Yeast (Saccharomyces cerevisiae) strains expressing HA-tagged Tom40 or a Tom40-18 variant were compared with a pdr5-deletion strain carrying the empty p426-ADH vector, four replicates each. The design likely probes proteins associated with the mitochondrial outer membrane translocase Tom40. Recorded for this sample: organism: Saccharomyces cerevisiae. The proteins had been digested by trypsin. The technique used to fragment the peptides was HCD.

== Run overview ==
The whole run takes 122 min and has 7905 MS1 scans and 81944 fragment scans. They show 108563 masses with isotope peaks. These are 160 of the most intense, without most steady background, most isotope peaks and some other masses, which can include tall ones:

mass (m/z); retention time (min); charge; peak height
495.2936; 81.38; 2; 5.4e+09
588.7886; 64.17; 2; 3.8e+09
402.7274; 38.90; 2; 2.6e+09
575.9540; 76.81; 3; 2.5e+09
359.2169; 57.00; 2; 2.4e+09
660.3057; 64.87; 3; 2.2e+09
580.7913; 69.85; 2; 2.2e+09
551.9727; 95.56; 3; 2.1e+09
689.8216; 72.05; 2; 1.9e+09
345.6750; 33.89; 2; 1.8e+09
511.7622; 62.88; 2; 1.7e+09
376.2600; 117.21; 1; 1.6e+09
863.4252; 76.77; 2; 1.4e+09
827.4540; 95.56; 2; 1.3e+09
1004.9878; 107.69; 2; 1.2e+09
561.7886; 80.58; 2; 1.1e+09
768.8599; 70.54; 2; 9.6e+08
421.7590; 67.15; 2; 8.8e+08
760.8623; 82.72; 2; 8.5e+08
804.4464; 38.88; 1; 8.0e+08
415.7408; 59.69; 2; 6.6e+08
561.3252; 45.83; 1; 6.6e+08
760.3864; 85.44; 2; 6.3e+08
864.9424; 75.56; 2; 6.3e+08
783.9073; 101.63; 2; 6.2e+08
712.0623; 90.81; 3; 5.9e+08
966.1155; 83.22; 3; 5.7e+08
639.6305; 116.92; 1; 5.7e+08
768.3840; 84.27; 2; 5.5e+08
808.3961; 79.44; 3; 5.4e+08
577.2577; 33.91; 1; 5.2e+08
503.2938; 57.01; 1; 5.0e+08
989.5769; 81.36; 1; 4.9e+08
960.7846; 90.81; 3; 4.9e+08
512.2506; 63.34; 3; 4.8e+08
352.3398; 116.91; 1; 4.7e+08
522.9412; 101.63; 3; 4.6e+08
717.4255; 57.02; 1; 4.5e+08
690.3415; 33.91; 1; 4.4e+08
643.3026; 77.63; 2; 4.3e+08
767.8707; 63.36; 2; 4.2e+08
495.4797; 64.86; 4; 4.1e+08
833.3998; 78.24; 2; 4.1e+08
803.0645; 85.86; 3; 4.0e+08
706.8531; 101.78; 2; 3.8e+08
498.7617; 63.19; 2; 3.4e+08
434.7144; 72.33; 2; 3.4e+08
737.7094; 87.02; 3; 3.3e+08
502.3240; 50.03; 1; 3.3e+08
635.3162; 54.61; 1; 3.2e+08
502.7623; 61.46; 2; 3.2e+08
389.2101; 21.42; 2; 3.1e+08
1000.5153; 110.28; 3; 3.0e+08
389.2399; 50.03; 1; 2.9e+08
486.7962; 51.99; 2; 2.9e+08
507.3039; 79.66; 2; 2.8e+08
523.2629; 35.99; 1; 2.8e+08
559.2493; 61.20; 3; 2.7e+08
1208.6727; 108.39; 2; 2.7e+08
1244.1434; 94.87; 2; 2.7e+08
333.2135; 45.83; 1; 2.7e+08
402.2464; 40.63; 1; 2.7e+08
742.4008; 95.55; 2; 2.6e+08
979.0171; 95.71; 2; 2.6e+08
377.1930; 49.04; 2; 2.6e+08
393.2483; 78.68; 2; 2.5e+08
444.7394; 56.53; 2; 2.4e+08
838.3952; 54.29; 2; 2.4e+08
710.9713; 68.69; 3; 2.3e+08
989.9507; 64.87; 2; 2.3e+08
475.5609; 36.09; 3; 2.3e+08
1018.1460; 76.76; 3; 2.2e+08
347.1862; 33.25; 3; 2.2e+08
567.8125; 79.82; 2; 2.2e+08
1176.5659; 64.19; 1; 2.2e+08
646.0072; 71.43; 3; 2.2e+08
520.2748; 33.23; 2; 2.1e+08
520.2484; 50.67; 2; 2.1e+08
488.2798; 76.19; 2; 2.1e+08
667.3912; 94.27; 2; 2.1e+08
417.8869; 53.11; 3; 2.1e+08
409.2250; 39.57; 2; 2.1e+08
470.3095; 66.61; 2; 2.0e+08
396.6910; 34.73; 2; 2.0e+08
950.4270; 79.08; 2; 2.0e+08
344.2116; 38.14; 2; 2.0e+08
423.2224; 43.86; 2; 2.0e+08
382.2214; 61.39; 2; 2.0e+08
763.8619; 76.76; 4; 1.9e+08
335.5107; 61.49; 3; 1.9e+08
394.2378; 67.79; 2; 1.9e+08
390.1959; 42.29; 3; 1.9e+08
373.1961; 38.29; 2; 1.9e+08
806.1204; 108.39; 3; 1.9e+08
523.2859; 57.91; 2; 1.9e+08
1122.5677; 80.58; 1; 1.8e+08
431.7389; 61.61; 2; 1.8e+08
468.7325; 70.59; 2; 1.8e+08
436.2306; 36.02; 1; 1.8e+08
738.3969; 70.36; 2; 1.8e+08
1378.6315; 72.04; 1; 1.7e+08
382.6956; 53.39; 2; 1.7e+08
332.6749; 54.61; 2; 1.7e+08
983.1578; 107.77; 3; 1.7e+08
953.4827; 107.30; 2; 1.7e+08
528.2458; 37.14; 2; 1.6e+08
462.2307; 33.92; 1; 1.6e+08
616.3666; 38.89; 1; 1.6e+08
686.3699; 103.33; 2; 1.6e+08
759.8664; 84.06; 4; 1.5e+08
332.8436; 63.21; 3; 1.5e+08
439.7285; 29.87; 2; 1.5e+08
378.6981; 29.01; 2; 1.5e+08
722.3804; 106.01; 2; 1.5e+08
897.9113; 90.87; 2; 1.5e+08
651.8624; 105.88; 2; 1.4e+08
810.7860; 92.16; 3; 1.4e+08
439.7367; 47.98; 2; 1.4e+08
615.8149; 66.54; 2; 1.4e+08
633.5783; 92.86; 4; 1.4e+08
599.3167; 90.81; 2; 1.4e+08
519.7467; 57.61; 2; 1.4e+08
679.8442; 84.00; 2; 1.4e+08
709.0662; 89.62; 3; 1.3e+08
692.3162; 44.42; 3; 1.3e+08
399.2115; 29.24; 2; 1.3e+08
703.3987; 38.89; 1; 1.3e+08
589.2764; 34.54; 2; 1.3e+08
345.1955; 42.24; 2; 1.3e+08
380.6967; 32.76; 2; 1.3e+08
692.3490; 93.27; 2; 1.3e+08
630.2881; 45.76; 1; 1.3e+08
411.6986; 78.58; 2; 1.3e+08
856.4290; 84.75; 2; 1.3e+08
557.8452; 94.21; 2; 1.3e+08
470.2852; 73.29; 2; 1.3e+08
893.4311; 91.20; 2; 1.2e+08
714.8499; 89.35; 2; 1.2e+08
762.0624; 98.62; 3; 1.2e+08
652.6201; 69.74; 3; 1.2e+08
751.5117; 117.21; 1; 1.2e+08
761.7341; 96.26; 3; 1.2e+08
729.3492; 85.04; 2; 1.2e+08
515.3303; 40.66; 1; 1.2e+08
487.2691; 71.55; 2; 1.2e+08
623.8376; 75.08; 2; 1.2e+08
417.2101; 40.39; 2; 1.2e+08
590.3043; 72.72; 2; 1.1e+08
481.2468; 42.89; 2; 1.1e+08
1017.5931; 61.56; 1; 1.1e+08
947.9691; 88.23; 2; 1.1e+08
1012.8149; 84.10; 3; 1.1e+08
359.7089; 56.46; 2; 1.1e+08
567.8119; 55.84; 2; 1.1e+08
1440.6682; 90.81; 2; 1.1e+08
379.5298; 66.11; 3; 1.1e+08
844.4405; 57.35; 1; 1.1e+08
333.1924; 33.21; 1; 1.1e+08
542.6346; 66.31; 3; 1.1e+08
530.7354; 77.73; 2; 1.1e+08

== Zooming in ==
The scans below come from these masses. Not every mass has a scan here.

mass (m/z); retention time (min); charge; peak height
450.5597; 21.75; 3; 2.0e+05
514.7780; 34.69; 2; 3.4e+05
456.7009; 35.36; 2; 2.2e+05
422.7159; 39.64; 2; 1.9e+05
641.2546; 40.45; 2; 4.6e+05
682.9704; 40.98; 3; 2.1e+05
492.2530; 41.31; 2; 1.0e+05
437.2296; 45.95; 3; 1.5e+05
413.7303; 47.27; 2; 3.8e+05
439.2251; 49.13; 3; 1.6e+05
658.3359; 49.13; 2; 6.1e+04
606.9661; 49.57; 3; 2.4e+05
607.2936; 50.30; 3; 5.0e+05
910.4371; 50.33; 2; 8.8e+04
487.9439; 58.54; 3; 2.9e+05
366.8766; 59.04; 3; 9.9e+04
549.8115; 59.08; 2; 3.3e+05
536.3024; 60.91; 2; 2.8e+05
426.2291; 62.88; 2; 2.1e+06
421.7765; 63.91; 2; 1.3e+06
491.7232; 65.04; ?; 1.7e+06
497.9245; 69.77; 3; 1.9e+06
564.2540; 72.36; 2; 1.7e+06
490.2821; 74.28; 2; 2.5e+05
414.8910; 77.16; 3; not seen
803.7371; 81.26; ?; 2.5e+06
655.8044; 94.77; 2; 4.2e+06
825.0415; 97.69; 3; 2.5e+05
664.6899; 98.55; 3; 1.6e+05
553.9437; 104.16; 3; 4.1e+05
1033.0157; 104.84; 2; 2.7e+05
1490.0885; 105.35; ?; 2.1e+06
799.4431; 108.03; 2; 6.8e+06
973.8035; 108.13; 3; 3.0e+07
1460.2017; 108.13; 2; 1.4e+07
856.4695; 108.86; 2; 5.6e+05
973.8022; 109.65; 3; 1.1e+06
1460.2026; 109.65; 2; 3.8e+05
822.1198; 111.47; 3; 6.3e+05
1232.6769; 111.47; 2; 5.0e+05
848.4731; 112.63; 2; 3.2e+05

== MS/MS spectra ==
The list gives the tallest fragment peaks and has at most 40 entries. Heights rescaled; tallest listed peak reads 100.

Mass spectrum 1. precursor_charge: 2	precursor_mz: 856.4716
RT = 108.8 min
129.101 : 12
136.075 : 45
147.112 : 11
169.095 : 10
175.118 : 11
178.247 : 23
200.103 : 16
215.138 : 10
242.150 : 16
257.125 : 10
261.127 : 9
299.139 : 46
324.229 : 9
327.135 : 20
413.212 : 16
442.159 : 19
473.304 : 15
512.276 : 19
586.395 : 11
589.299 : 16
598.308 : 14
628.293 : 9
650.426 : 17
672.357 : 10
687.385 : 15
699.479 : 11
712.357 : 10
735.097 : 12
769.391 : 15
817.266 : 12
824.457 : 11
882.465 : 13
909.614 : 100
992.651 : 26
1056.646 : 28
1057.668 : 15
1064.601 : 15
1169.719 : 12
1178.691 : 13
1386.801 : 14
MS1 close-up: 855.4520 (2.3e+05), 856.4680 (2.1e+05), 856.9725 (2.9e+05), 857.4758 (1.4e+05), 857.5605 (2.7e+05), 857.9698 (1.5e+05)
Fragment matches:
129.10: y1-H2O
136.08: imm(Y)
147.11: y1
215.14: internal TL
261.13: internal LM(+15.99)
299.14: a2
324.23: internal PLL
327.14: b2
442.16: b3
473.30: y4
586.40: y5
650.43: internal PLLLNV
699.48: y6
909.61: y8
992.65: y9-CH4SO
1056.65: y9
1169.72: y10
Putative peptide: YYDTLM(+15.99)PLLLNVLK
Probability correct: 99%

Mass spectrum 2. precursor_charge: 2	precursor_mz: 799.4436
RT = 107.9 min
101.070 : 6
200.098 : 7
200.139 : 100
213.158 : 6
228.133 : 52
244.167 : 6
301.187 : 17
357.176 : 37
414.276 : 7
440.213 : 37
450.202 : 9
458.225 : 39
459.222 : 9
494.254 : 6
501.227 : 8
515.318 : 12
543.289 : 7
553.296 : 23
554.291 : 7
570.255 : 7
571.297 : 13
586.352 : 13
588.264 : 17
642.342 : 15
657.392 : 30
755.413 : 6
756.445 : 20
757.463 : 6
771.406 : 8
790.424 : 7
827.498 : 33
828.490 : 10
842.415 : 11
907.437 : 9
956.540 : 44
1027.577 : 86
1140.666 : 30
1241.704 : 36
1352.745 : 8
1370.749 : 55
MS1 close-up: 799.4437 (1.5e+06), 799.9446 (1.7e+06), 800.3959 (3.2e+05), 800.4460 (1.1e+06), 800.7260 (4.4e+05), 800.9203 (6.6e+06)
Fragment matches:
200.14: a2
228.13: b2
357.18: b3
440.21: b4-H2O
458.23: b4
515.32: y5
553.30: b5-H2O
1027.58: y10
1140.67: y11
1241.70: y12
1352.75: y13-H2O
1370.75: y13
Putative peptide: LNQ(+0.98)TITEGPKAVPTK
Probability correct: 35%
Lower-ranked matches: LQN(+0.98)TITEGPKAVPTK, probability 10%

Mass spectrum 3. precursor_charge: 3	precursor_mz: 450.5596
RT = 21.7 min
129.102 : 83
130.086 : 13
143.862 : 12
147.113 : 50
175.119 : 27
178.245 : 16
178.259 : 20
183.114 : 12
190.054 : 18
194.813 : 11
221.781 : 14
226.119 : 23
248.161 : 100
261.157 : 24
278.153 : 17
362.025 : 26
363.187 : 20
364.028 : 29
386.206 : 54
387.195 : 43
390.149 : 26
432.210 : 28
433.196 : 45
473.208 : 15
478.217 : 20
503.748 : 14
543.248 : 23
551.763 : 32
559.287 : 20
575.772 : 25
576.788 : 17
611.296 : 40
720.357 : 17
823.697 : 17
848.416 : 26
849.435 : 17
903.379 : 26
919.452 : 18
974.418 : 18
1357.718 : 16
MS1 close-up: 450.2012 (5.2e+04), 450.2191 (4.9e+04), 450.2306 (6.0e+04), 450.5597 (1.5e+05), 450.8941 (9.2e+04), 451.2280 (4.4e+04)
Fragment matches:
129.10: y1-H2O
130.09: y1-NH3
147.11: y1
183.11: b2-NH3
248.16: y2
363.19: y3
387.20: y7-H2O²⁺
478.22: y4
503.75: y10²⁺
543.25: b12-NH3²⁺
551.76: b12²⁺
559.29: b7
575.77: y12²⁺
611.30: y13²⁺
720.36: y6
848.42: y8
919.45: y9
Putative peptide: KAGSSAGANKDDTK
Probability correct: 99%

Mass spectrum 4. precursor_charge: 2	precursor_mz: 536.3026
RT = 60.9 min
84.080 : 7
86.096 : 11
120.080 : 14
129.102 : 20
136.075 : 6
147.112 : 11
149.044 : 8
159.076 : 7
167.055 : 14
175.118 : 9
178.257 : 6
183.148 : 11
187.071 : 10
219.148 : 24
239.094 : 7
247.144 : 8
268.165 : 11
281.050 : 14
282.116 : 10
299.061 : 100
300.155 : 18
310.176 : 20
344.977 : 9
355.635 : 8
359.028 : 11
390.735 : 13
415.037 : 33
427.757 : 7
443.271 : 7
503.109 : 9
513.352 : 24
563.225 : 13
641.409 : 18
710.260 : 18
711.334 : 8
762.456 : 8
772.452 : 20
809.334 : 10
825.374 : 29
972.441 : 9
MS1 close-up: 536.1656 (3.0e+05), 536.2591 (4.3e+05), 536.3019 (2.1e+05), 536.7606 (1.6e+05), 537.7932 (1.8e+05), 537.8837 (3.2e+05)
Fragment matches:
84.08: imm(K-NH3)
86.10: imm(L/I)
129.10: y1-H2O
147.11: y1
159.08: a2
187.07: b2
300.16: b3
443.27: y7²⁺
513.35: y4
641.41: y5
772.45: y6
Putative peptide: DALMQPIRK
Probability correct: 99%

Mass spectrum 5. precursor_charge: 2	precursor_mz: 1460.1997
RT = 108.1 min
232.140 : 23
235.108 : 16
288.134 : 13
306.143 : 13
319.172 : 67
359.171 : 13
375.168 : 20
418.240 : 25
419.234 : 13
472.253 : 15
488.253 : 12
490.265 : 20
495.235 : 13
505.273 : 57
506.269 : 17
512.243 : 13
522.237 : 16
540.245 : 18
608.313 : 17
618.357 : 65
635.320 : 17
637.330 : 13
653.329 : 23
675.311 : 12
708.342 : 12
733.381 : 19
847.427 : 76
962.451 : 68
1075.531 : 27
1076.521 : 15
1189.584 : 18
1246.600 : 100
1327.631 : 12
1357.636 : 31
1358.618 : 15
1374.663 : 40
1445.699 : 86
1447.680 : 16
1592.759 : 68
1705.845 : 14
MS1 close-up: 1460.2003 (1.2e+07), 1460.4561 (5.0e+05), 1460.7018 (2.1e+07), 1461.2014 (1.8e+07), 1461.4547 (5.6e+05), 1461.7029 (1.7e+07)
Fragment matches:
232.14: y2
235.11: b2
288.13: internal AFS-H2O
306.14: internal AFS
319.17: y3
418.24: y4
505.27: y5
522.24: b5-H2O
540.25: b5
618.36: y6
635.32: b6-H2O
653.33: b6
733.38: y7
847.43: y8
962.45: y9
1075.53: y10
1189.58: y11
1246.60: y12
1327.63: b12
1357.64: y13-NH3
1374.66: y13
1445.70: y14
1592.76: y15
1705.85: y16
Putative peptide: YAFSALFANDNLFAQGNIDNDLSVSGR
Probability correct: 99%

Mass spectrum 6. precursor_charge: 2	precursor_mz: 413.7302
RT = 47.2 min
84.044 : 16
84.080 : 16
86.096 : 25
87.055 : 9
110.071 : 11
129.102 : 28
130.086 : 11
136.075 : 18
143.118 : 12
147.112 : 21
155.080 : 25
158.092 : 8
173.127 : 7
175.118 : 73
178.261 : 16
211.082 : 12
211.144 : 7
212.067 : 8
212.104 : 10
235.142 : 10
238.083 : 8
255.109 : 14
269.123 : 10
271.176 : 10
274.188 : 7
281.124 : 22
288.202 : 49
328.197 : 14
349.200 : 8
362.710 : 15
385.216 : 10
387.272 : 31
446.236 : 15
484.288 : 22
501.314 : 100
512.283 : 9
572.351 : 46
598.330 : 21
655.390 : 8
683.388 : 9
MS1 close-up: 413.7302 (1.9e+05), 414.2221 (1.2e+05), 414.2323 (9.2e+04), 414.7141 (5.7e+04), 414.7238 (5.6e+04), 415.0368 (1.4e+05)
Fragment matches:
86.10: imm(L/I)
87.06: imm(N)
155.08: internal T(-18.01)A
158.09: y1-NH3
175.12: y1
238.08: b3-NH3
255.11: b3
269.12: internal NT(-18.01)A
271.18: y2-NH3
288.20: y2
328.20: y6²⁺
385.22: y7²⁺
387.27: y3
484.29: y4-NH3
501.31: y4
572.35: y5
655.39: y6
Putative peptide: GNT(-18.01)ANVIR
Probability correct: 90%

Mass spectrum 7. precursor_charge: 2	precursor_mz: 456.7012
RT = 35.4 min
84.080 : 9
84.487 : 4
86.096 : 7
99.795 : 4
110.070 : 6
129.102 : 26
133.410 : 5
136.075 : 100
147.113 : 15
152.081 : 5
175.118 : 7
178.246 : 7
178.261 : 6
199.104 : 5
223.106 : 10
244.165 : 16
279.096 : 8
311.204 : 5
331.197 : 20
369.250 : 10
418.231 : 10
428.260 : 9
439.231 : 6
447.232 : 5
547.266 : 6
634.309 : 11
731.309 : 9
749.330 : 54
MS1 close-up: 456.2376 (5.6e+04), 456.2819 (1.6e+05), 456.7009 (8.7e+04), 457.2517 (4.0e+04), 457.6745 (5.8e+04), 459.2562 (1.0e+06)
Fragment matches:
84.08: imm(K-NH3)
129.10: y1-H2O
136.08: imm(Y)
147.11: y1
279.10: b2
331.20: y3
547.27: y5
634.31: y6
749.33: y7
Putative peptide: YDSSEPSK
Probability correct: 90%

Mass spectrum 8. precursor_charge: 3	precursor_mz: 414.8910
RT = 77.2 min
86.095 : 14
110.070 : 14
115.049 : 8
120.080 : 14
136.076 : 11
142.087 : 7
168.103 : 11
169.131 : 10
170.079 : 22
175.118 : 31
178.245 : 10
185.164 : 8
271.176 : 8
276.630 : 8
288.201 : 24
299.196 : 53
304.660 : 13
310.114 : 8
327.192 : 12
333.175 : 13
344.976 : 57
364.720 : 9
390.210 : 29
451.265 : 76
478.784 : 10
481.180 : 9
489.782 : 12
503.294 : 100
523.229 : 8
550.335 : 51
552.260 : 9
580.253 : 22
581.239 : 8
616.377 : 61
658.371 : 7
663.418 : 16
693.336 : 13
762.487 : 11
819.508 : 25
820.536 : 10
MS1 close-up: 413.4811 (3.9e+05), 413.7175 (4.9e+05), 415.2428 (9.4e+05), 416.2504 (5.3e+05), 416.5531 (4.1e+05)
Fragment matches:
86.10: imm(L/I)
110.07: imm(H)
115.05: b2
136.08: imm(Y)
175.12: y1
271.18: y2-NH3
288.20: y2
310.11: internal N(+0.98)GH
451.27: y3
478.78: y8²⁺
481.18: b6
550.34: y4
580.25: b7
663.42: y5
693.34: b8
762.49: y6
819.51: y7
Putative peptide: GGN(+0.98)GHGVIVYLR
Probability correct: 95%

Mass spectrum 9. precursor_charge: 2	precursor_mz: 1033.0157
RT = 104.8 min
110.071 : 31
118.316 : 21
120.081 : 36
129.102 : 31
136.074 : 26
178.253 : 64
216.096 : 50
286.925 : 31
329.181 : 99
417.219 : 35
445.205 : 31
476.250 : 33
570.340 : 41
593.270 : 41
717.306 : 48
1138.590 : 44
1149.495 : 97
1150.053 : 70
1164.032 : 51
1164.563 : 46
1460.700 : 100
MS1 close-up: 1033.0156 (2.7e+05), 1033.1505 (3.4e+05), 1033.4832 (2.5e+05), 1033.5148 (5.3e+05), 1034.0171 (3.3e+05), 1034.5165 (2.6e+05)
Fragment matches:
129.10: y1-H2O
136.07: imm(Y)
216.10: b2
329.18: b3
445.21: y9-H2O²⁺
593.27: y6
1460.70: y14
Putative peptide: TNLYIPDILDNSISAGC[+71.0371]GK
Probability correct: 60%

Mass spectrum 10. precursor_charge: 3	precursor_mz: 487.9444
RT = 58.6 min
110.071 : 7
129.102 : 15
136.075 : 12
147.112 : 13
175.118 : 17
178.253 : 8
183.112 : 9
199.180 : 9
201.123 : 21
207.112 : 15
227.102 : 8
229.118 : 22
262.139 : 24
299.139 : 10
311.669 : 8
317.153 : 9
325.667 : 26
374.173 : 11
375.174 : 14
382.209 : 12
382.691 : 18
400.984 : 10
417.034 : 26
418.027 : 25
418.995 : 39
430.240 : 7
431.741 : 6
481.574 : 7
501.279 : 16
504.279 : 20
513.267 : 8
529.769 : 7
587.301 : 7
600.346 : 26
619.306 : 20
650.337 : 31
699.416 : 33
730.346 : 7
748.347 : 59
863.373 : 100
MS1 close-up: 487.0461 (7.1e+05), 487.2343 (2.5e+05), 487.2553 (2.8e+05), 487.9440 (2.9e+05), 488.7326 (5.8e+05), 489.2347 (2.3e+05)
Fragment matches:
110.07: imm(H)
175.12: y1
207.11: y4-NH3²⁺
227.10: b2-NH3
317.15: b6-NH3²⁺
325.67: b6²⁺
382.21: b7²⁺
430.24: y4
431.74: b8²⁺
501.28: y5
513.27: b5
600.35: y6
699.42: y7
Putative peptide: KDTAPHIVVATPGR
Probability correct: 99%

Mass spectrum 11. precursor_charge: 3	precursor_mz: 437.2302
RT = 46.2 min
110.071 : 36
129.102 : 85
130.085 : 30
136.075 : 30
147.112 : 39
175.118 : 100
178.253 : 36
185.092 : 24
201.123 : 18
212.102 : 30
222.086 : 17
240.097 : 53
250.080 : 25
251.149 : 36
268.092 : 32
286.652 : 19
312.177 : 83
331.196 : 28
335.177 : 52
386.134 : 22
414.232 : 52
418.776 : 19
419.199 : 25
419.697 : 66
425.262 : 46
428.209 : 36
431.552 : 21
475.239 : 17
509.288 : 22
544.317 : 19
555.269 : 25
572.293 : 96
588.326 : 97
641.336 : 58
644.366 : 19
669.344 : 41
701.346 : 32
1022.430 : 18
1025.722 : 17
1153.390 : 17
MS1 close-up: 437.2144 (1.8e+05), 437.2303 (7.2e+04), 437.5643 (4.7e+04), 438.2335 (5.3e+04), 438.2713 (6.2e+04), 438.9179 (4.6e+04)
Fragment matches:
110.07: imm(H)
136.08: imm(Y)
175.12: y1
286.65: y4²⁺
312.18: y2
335.18: y5²⁺
431.55: parent-NH3³⁺
475.24: y3
555.27: y4-NH3
572.29: y4
641.34: b6
669.34: y5
Putative peptide: RPSVSNPPYHR
Probability correct: 99%

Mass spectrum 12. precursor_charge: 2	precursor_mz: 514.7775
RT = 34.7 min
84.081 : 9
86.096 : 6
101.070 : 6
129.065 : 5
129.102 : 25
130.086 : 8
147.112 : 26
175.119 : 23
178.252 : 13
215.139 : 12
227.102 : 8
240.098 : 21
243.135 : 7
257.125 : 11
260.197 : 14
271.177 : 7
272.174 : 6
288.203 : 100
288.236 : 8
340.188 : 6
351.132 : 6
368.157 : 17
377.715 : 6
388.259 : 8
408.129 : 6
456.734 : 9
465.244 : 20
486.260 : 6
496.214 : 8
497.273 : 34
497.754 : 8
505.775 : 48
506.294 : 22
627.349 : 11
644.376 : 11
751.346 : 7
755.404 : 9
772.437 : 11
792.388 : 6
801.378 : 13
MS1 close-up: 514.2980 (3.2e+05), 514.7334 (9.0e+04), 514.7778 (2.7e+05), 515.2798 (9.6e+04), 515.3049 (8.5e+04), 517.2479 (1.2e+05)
Fragment matches:
84.08: imm(K-NH3)
86.10: imm(L/I)
101.07: a1
129.10: y1-H2O
130.09: y1-NH3
147.11: y1
240.10: b2-NH3
257.13: b2
260.20: y2
368.16: b3-NH3
388.26: y3
496.21: b4-NH3
505.78: parent-H2O²⁺
627.35: y5-NH3
644.38: y5
751.35: b6-H2O
755.40: y6-NH3
772.44: y6
Putative peptide: QQQQQQLK
Probability correct: 99%

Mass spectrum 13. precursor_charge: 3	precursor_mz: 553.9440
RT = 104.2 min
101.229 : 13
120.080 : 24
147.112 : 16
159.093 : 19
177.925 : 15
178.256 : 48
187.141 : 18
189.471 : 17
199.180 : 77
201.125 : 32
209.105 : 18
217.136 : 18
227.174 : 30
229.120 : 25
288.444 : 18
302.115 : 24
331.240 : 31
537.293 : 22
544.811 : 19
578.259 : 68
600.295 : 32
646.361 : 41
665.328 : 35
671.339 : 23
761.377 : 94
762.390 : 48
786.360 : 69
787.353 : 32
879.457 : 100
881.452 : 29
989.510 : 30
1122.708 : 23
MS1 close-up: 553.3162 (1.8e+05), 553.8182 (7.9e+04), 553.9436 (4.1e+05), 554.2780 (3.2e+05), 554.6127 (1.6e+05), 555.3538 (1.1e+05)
Fragment matches:
120.08: imm(F)
147.11: y1
159.09: imm(W)
209.11: b2
331.24: y3
600.30: b5
646.36: y5
671.34: b6
761.38: y6
786.36: b7
881.45: b8-H2O
989.51: y8
Putative peptide: AHPFFADIDWEALK
Probability correct: 99%

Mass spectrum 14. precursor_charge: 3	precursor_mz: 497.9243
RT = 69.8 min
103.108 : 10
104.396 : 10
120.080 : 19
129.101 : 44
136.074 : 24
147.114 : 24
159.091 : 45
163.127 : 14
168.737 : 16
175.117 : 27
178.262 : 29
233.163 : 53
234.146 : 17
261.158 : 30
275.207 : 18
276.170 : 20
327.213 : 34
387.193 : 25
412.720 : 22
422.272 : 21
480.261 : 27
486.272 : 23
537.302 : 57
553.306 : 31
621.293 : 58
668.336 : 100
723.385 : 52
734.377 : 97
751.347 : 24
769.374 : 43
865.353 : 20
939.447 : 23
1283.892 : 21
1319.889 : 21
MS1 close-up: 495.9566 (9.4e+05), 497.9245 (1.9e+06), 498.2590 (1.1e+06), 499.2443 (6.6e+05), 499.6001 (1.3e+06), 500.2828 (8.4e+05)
Fragment matches:
120.08: imm(F)
129.10: y1-H2O
147.11: y1
159.09: imm(W)
275.21: y2
276.17: internal FK
327.21: b3
412.72: y6²⁺
422.27: y3
537.30: y4
553.31: b5
668.34: b6
723.39: y5
769.37: b7
939.45: y7
Putative peptide: GRIPEDTWDFKK
Probability correct: 99%

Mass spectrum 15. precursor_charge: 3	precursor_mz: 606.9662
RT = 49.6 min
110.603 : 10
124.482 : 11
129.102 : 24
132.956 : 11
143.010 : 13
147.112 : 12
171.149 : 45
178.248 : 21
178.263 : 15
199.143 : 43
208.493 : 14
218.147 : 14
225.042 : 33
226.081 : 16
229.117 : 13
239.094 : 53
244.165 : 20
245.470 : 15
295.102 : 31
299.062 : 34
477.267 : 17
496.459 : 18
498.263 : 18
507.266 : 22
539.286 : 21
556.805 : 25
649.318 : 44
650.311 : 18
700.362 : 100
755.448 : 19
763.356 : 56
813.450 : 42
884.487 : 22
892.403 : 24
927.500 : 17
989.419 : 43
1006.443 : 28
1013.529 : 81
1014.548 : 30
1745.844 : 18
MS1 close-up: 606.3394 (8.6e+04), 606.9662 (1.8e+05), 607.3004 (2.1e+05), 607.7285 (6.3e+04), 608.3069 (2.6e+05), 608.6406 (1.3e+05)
Fragment matches:
129.10: y1-H2O
147.11: y1
477.27: y4
539.29: b5-NH3
649.32: y6
700.36: b7
763.36: y7
813.45: b8
892.40: y8
927.50: b9
989.42: y9-NH3
1006.44: y9
Putative peptide: KQEIGSGINENGDTTQK
Probability correct: 90%

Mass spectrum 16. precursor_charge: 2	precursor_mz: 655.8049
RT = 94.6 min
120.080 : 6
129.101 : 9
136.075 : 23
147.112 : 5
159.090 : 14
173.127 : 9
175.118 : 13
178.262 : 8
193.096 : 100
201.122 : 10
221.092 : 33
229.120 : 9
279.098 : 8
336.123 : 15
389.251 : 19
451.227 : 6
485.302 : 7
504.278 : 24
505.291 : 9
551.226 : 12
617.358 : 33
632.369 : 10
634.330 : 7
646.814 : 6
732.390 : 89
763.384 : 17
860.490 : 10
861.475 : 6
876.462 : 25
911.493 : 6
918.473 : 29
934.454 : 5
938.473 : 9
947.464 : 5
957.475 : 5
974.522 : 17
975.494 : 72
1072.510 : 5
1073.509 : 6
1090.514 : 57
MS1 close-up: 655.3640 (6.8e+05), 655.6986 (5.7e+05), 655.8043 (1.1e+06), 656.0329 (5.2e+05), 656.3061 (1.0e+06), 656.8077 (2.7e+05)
Fragment matches:
136.08: imm(Y)
159.09: imm(W)
175.12: y1
193.10: a2
201.12: internal DL-CO
221.09: b2
229.12: internal DL
279.10: internal YD
336.12: b3
389.25: y3
451.23: y7-NH3²⁺
504.28: y4
617.36: y5
732.39: y6
918.47: y7
957.48: y8-H2O
975.49: y8
1072.51: y9-H2O
1073.51: y9-NH3
1090.51: y9
Putative peptide: GYDGWDLDTLR
Probability correct: 99%

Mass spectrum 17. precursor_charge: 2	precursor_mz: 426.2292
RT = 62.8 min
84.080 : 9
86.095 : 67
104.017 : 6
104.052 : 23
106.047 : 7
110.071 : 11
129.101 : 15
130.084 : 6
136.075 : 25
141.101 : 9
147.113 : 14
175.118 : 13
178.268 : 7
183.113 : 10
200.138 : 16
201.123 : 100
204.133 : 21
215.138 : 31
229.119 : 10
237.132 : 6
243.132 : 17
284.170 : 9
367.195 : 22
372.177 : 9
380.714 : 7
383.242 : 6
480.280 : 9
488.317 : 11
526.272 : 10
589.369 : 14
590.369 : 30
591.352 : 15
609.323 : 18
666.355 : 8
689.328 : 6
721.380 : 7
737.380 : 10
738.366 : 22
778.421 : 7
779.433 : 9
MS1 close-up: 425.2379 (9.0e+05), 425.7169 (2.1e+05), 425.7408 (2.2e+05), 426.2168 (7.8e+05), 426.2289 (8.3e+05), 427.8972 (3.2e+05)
Fragment matches:
84.08: imm(K-NH3)
86.10: imm(L/I)
129.10: y1-H2O
130.08: y1-NH3
136.08: imm(Y)
147.11: y1
204.13: y2
215.14: a2
243.13: b2
367.20: y3
372.18: b3
480.28: y4
609.32: y5
738.37: y6
Putative peptide: LEELYGK
Probability correct: 99%

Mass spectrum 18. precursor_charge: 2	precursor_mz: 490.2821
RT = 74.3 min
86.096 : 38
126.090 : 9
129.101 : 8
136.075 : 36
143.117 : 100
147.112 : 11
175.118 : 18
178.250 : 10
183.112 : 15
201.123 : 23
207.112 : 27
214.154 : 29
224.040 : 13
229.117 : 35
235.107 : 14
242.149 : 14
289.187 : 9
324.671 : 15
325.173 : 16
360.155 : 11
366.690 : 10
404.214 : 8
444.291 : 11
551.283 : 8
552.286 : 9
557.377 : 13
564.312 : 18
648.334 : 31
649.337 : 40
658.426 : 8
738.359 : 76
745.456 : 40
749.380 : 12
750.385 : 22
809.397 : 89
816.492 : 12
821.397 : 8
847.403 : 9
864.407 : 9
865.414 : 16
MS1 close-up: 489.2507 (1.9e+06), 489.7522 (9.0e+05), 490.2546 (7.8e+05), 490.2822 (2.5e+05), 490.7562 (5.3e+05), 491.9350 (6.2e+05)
Fragment matches:
86.10: imm(L/I)
136.08: imm(Y)
175.12: y1
207.11: a2
235.11: b2
444.29: y4
557.38: y5
658.43: y6
745.46: y7
816.49: y8
Putative peptide: YASTLVLGR
Probability correct: 99%

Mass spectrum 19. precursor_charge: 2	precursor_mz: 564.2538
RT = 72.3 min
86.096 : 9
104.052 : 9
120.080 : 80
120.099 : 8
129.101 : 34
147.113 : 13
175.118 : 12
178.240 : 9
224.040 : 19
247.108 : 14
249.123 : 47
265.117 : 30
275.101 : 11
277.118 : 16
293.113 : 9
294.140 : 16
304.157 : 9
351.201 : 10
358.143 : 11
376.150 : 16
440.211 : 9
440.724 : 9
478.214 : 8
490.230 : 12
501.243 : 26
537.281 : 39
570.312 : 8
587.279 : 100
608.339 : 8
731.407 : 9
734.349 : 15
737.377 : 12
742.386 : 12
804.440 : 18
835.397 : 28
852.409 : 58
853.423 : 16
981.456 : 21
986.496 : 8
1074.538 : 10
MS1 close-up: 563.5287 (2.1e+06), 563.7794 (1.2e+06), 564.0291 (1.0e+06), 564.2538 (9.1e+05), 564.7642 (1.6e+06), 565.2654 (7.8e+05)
Fragment matches:
120.08: imm(F)
175.12: y1
249.12: internal TF
265.12: a2
275.10: b2-H2O
293.11: b2
294.14: y5²⁺
304.16: y2
376.15: b3-H2O
490.23: y4
587.28: y5
734.35: y6
835.40: y7
Putative peptide: EYTFPGEER
Probability correct: 99%

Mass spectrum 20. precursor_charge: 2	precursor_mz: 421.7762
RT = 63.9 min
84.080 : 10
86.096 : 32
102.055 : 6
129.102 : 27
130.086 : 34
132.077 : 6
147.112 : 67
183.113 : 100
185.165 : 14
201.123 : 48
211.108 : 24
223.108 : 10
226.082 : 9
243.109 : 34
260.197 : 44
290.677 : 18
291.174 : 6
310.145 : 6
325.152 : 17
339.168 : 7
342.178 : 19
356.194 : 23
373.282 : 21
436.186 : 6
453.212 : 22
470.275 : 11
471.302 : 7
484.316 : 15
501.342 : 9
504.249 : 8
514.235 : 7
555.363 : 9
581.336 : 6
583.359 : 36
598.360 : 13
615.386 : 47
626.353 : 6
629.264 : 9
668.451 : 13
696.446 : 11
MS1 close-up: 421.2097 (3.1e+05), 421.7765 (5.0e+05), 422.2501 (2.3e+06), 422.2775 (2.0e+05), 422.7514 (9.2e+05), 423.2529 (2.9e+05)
Fragment matches:
84.08: imm(K-NH3)
86.10: imm(L/I)
129.10: y1-H2O
130.09: y1-NH3
147.11: y1
243.11: internal NQ
260.20: y2
342.18: internal VNQ
356.19: internal NQL
373.28: y3
470.28: b4
484.32: y4-NH3
501.34: y4
555.36: a5
583.36: b5
598.36: y5-NH3
615.39: y5
668.45: a6
696.45: b6
Putative peptide: KVNQLLK
Probability correct: 99%

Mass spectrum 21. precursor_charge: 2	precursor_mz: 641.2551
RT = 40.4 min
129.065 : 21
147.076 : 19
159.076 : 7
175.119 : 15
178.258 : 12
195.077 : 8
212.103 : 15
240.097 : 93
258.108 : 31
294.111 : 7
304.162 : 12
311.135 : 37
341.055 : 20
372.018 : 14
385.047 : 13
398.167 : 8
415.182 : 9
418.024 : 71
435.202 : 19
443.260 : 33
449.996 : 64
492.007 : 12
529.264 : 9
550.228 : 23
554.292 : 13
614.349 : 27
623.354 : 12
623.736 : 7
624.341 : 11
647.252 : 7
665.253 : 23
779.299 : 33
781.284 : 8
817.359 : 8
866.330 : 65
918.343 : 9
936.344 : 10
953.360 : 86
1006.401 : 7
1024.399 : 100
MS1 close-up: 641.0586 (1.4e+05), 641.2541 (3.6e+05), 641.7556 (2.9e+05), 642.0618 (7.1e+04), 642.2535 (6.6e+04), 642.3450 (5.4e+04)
Fragment matches:
159.08: internal AS
175.12: y1
240.10: b2-H2O
258.11: b2
304.16: y2
311.14: b3-H2O
398.17: b4-H2O
435.20: y3
550.23: y4
665.25: y5
779.30: y6
866.33: y7
936.34: y8-NH3
953.36: y8
1024.40: y9
Putative peptide: EQASSNDDMER
Probability correct: 99%

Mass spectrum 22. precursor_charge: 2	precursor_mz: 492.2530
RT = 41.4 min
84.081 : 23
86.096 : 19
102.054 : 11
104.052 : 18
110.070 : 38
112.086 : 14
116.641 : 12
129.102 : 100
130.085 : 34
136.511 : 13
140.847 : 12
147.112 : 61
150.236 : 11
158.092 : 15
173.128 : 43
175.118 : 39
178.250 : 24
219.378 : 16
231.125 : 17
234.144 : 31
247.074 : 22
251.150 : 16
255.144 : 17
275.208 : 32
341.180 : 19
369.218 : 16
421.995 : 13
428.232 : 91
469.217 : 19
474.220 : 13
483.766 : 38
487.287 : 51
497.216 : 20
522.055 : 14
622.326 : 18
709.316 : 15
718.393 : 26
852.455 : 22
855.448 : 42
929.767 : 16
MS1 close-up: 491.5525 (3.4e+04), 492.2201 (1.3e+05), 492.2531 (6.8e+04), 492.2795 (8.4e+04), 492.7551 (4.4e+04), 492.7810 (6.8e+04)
Fragment matches:
84.08: imm(K-NH3)
86.10: imm(L/I)
104.05: imm(M)
110.07: imm(H)
129.10: y1-H2O
130.09: y1-NH3
147.11: y1
247.07: b2
275.21: y2
341.18: internal PDK
369.22: y6²⁺
487.29: y4
497.22: b4
852.46: y7
Putative peptide: MDLHPDKK
Probability correct: 98%

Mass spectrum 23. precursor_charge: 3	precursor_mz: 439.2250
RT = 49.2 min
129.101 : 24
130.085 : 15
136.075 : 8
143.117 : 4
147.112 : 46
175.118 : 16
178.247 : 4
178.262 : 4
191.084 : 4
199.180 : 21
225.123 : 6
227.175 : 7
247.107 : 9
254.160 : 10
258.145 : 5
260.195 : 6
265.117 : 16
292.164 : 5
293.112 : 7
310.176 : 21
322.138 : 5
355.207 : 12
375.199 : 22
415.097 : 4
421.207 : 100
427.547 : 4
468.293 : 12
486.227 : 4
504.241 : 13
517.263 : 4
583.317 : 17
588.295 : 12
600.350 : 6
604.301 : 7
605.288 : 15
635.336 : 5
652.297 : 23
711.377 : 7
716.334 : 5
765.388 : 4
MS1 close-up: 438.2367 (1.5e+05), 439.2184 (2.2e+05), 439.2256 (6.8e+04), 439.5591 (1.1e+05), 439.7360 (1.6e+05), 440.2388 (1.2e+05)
Fragment matches:
175.12: y1
254.16: b2
292.16: b5²⁺
355.21: b3
375.20: y3
468.29: b4
486.23: y4-H2O
504.24: y4
583.32: b5
605.29: y5
711.38: b6
Putative peptide: RPTLDQTEAER
Probability correct: 99%

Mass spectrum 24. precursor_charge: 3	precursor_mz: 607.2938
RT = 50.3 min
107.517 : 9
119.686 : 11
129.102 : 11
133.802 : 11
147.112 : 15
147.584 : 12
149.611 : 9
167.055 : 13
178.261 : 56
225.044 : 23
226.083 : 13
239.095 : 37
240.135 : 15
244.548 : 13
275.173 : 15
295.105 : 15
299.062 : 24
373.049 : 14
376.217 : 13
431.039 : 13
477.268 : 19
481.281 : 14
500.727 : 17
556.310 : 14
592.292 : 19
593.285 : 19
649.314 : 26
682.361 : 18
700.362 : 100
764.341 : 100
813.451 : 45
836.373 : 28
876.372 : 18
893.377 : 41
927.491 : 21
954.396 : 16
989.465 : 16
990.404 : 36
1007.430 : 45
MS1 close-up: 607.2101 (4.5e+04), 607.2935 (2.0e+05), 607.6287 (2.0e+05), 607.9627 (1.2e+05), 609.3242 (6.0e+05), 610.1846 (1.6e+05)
Relative to scan 15, the neutral mass is about 0.98 Da heavier. The peaks in common include that scan's b7, b8, b9, y1, y4 and y6. Shifted by that mass: that scan's y7 to 764.34, y8 to 893.38, y9 to 1007.43.
Fragment matches:
129.10: y1-H2O
147.11: y1
240.14: b2-NH3
275.17: y2
376.22: y3
477.27: y4
481.28: b4-H2O
556.31: b5
592.29: y5
649.31: y6
682.36: b7-H2O
700.36: b7
764.34: y7
813.45: b8
876.37: y8-NH3
893.38: y8
927.49: b9
990.40: y9-NH3
1007.43: y9
Putative peptide: KQEIGSGINEN(+0.98)GDTTQK
Probability correct: 99%

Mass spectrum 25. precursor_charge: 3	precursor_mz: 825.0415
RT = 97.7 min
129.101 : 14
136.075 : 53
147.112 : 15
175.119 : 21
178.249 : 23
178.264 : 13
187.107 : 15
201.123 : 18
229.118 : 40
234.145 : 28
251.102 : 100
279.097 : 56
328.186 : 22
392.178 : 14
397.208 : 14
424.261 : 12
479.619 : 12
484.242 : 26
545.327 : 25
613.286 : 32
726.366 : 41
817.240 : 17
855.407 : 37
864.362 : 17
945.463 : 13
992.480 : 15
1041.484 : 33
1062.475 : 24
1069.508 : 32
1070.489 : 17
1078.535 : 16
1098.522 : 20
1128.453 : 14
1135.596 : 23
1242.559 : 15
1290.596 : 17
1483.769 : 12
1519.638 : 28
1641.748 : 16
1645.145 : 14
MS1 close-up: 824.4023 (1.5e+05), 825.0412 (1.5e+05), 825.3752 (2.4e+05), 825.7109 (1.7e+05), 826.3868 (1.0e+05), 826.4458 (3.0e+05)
Fragment matches:
129.10: y1-H2O
136.08: imm(Y)
147.11: y1
201.12: internal VE-CO
229.12: internal VE
234.15: y2
251.10: a2
279.10: b2
392.18: b3
397.21: y3
484.24: y4
613.29: y5
726.37: y6
855.41: y7
1041.48: y17²⁺
1069.51: y9
1519.64: b12
Putative peptide: DYLYTLHDYGYDVEIESYSK
Probability correct: 99%

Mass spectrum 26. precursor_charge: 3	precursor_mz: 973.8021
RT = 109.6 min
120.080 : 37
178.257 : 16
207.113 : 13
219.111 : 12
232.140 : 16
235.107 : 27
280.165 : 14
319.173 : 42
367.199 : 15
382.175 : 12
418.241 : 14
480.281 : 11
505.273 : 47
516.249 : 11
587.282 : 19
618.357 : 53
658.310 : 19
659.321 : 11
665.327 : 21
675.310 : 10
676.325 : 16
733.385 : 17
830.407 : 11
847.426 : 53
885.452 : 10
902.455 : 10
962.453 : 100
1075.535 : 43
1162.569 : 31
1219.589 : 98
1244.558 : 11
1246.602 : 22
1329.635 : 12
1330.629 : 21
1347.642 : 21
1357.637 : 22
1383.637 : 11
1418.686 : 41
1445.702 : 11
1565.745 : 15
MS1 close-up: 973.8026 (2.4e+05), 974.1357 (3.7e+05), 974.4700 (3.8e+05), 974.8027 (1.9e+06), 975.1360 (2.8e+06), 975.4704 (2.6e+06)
Same neutral mass as scan 5, at another charge. Shared peaks include that scan's y5, y6, y7, y8, y9, y10, y12 and y14.
Fragment matches:
120.08: imm(F)
207.11: a2
219.11: internal AF
232.14: y2
235.11: b2
319.17: y3
367.20: y7²⁺
382.18: b3
418.24: y4
505.27: y5
618.36: y6
733.39: y7
830.41: y8-NH3
847.43: y8
962.45: y9
1075.54: y10
1246.60: y12
1357.64: y13-NH3
1445.70: y14
Putative peptide: YAFSALFANDNLFAQGNIDNDLSVSGR
Probability correct: 99%

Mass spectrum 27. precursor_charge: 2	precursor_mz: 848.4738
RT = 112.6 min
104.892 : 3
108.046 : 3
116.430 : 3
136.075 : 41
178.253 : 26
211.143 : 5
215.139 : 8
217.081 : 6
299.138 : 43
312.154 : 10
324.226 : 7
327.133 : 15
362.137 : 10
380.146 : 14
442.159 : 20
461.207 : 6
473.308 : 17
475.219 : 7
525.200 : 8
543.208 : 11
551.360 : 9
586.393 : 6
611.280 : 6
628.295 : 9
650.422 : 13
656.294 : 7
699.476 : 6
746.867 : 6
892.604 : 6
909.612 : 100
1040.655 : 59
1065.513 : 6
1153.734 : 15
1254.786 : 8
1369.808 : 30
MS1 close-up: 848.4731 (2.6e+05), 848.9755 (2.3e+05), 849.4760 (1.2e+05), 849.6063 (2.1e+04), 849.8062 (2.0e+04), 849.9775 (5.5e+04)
Against scan 1, the neutral mass is about 16.00 Da lighter. Shared peaks include that scan's b2, b3, y4, y5, y6 and y8. Moved by the same mass: scan 1's y9 to 1040.66, y10 to 1153.73.
Fragment matches:
136.08: imm(Y)
211.14: internal PL
215.14: internal TL
217.08: internal DT
299.14: a2
324.23: internal PLL
327.13: b2
362.14: internal YDT-H2O
380.15: internal YDT
442.16: b3
461.21: internal DTLM
473.31: y4
525.20: b4-H2O
543.21: b4
586.39: y5
628.30: a5
650.42: internal PLLLNV
656.29: b5
699.48: y6
909.61: y8
1040.66: y9
1153.73: y10
1254.79: y11
1369.81: y12
Putative peptide: YYDTLMPLLLNVLK
Probability correct: 99%

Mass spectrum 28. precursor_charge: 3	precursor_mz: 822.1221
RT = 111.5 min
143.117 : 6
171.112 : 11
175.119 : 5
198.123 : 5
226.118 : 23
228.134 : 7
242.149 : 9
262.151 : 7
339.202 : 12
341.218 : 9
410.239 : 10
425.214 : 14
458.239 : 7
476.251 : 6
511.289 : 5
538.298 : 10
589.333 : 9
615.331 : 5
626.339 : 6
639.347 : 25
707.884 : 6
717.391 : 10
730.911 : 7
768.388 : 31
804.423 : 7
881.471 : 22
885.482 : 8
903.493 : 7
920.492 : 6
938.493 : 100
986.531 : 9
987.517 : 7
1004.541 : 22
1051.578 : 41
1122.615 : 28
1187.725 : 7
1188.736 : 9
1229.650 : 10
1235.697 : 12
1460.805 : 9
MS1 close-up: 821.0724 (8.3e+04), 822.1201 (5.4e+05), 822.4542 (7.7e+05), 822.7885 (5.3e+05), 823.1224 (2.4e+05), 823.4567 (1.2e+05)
Fragment matches:
143.12: a2
171.11: b2
175.12: y1
198.12: internal PQ-CO
226.12: internal PQ
242.15: b3
262.15: y2
339.20: internal PQL
410.24: internal PQLA
425.21: y3
458.24: b5-H2O
476.25: b5
538.30: y4
589.33: b6
639.35: y5
717.39: b7
730.91: y13²⁺
768.39: y6
804.42: b8
881.47: y7
885.48: b9-H2O
903.49: b9
938.49: y8
986.53: b10-H2O
987.52: b10-NH3
1004.54: b10
1051.58: y9
1122.62: y10
1229.65: b12
1235.70: y11
1460.81: y13
Putative peptide: AVASFLQSVTPQLALGLETLYSR
Probability correct: 99%

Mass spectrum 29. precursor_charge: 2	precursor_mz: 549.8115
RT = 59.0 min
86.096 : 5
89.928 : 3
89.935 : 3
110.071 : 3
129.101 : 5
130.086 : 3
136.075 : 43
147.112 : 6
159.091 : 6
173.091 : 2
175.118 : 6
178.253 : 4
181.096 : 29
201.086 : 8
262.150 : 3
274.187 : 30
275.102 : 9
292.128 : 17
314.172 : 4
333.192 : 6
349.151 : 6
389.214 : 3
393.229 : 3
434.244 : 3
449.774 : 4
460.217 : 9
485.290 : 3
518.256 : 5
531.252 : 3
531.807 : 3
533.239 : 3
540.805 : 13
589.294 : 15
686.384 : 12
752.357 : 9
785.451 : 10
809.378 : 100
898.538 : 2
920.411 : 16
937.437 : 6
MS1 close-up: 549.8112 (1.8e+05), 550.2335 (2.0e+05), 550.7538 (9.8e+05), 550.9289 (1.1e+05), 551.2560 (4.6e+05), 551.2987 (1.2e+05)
Fragment matches:
86.10: imm(L/I)
110.07: imm(H)
129.10: y1-H2O
130.09: y1-NH3
147.11: y1
173.09: a2
201.09: b2
314.17: b3
393.23: y7²⁺
449.77: y8²⁺
485.29: y9²⁺
540.81: parent-H2O²⁺
686.38: y6
785.45: y7
898.54: y8
Putative peptide: EAIVHSLTTK
Probability correct: 99%

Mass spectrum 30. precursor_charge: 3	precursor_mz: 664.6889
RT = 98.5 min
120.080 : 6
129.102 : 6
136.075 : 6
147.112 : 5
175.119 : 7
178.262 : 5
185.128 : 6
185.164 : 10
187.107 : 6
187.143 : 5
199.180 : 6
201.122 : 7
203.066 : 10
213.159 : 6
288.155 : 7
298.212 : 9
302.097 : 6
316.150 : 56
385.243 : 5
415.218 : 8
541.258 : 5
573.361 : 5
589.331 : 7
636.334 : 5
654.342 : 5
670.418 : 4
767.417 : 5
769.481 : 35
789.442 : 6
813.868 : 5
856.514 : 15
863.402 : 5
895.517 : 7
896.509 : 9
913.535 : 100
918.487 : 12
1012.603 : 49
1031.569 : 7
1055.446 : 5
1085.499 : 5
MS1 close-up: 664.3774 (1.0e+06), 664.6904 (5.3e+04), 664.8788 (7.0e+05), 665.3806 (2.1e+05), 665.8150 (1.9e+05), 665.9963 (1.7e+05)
Fragment matches:
175.12: y1
201.12: b2
385.24: b7²⁺
670.42: b6
769.48: b7
Putative peptide: ISLSRIVC[+71.0371]DNTGISTVSR
Probability correct: 40%

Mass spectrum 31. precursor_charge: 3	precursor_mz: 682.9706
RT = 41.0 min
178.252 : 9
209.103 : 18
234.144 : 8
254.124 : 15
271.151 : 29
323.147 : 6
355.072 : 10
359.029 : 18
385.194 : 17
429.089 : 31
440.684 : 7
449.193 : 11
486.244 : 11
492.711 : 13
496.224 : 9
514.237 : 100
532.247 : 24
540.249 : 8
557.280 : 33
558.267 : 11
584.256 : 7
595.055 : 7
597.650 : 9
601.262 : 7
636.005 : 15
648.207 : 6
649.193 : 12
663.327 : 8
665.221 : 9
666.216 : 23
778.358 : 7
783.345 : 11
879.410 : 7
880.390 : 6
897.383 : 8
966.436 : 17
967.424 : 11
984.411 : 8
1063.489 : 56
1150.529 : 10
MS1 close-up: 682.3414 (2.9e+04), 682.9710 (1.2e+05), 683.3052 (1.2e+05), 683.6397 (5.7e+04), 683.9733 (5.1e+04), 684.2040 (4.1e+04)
Fragment matches:
209.10: b2
234.14: y2
323.15: b3
440.68: b9-NH3²⁺
449.19: b9²⁺
492.71: b10²⁺
532.25: y10²⁺
663.33: y6
778.36: y7
783.35: b8
879.41: y8
897.38: b9
966.44: y9
984.41: b10
1063.49: y10
1150.53: y11
Putative peptide: AHNASTSNNSPSTDNDSISK
Probability correct: 75%

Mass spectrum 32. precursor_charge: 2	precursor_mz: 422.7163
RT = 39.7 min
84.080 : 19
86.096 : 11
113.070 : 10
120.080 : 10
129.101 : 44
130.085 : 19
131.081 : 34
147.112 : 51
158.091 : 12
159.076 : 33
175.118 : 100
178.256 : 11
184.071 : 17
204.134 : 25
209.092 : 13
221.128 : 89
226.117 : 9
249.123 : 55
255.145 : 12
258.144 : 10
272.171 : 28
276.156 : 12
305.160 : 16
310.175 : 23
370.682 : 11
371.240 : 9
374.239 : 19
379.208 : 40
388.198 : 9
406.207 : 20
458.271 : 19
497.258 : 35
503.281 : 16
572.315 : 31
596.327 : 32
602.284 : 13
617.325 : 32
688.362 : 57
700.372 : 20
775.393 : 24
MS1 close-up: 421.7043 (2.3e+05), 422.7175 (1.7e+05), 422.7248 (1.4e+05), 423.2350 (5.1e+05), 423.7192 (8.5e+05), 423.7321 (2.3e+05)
Fragment matches:
158.09: y1-NH3
175.12: y1
184.07: b3-H2O
221.13: y4-NH3²⁺
255.15: y2-NH3
272.17: y2
371.24: y3
458.27: y4
572.32: y5
700.37: y7
Putative peptide: GSGANSVPR
Probability correct: 99%

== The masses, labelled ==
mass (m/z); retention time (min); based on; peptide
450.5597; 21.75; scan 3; KAGSSAGANKDDTK
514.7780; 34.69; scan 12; QQQQQQLK
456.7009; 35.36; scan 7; YDSSEPSK
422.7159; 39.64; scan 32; GSGANSVPR
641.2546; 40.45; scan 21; EQASSNDDMER
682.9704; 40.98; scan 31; AHNASTSNNSPSTDNDSISK (uncertain)
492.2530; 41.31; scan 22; MDLHPDKK
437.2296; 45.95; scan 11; RPSVSNPPYHR
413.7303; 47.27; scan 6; GNT(-18.01)ANVIR
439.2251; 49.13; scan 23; RPTLDQTEAER
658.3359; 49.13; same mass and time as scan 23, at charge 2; RPTLDQTEAER
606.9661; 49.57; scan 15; KQEIGSGINENGDTTQK
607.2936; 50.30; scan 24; KQEIGSGINEN(+0.98)GDTTQK
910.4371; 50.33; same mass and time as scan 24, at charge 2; KQEIGSGINEN(+0.98)GDTTQK
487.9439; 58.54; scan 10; KDTAPHIVVATPGR
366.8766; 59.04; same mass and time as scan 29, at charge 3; EAIVHSLTTK
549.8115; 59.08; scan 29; EAIVHSLTTK
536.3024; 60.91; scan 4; DALMQPIRK
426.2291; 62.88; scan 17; LEELYGK
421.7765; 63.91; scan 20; KVNQLLK
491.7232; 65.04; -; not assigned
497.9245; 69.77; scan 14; GRIPEDTWDFKK
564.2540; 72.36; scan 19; EYTFPGEER
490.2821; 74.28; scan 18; YASTLVLGR
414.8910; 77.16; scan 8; GGN(+0.98)GHGVIVYLR
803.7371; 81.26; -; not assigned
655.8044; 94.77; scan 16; GYDGWDLDTLR
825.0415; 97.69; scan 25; DYLYTLHDYGYDVEIESYSK
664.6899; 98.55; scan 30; ISLSRIVC[+71.0371]DNTGISTVSR (only a guess)
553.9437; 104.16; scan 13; AHPFFADIDWEALK
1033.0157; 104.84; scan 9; TNLYIPDILDNSISAGC[+71.0371]GK (uncertain)
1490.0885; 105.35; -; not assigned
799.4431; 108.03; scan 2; LNQ(+0.98)TITEGPKAVPTK (only a guess)
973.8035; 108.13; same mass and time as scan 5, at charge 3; YAFSALFANDNLFAQGNIDNDLSVSGR
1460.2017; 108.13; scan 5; YAFSALFANDNLFAQGNIDNDLSVSGR
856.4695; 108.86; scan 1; YYDTLM(+15.99)PLLLNVLK
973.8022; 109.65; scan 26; YAFSALFANDNLFAQGNIDNDLSVSGR
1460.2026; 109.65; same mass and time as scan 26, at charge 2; YAFSALFANDNLFAQGNIDNDLSVSGR
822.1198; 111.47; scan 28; AVASFLQSVTPQLALGLETLYSR
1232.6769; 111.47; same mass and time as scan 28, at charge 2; AVASFLQSVTPQLALGLETLYSR
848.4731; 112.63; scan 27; YYDTLMPLLLNVLK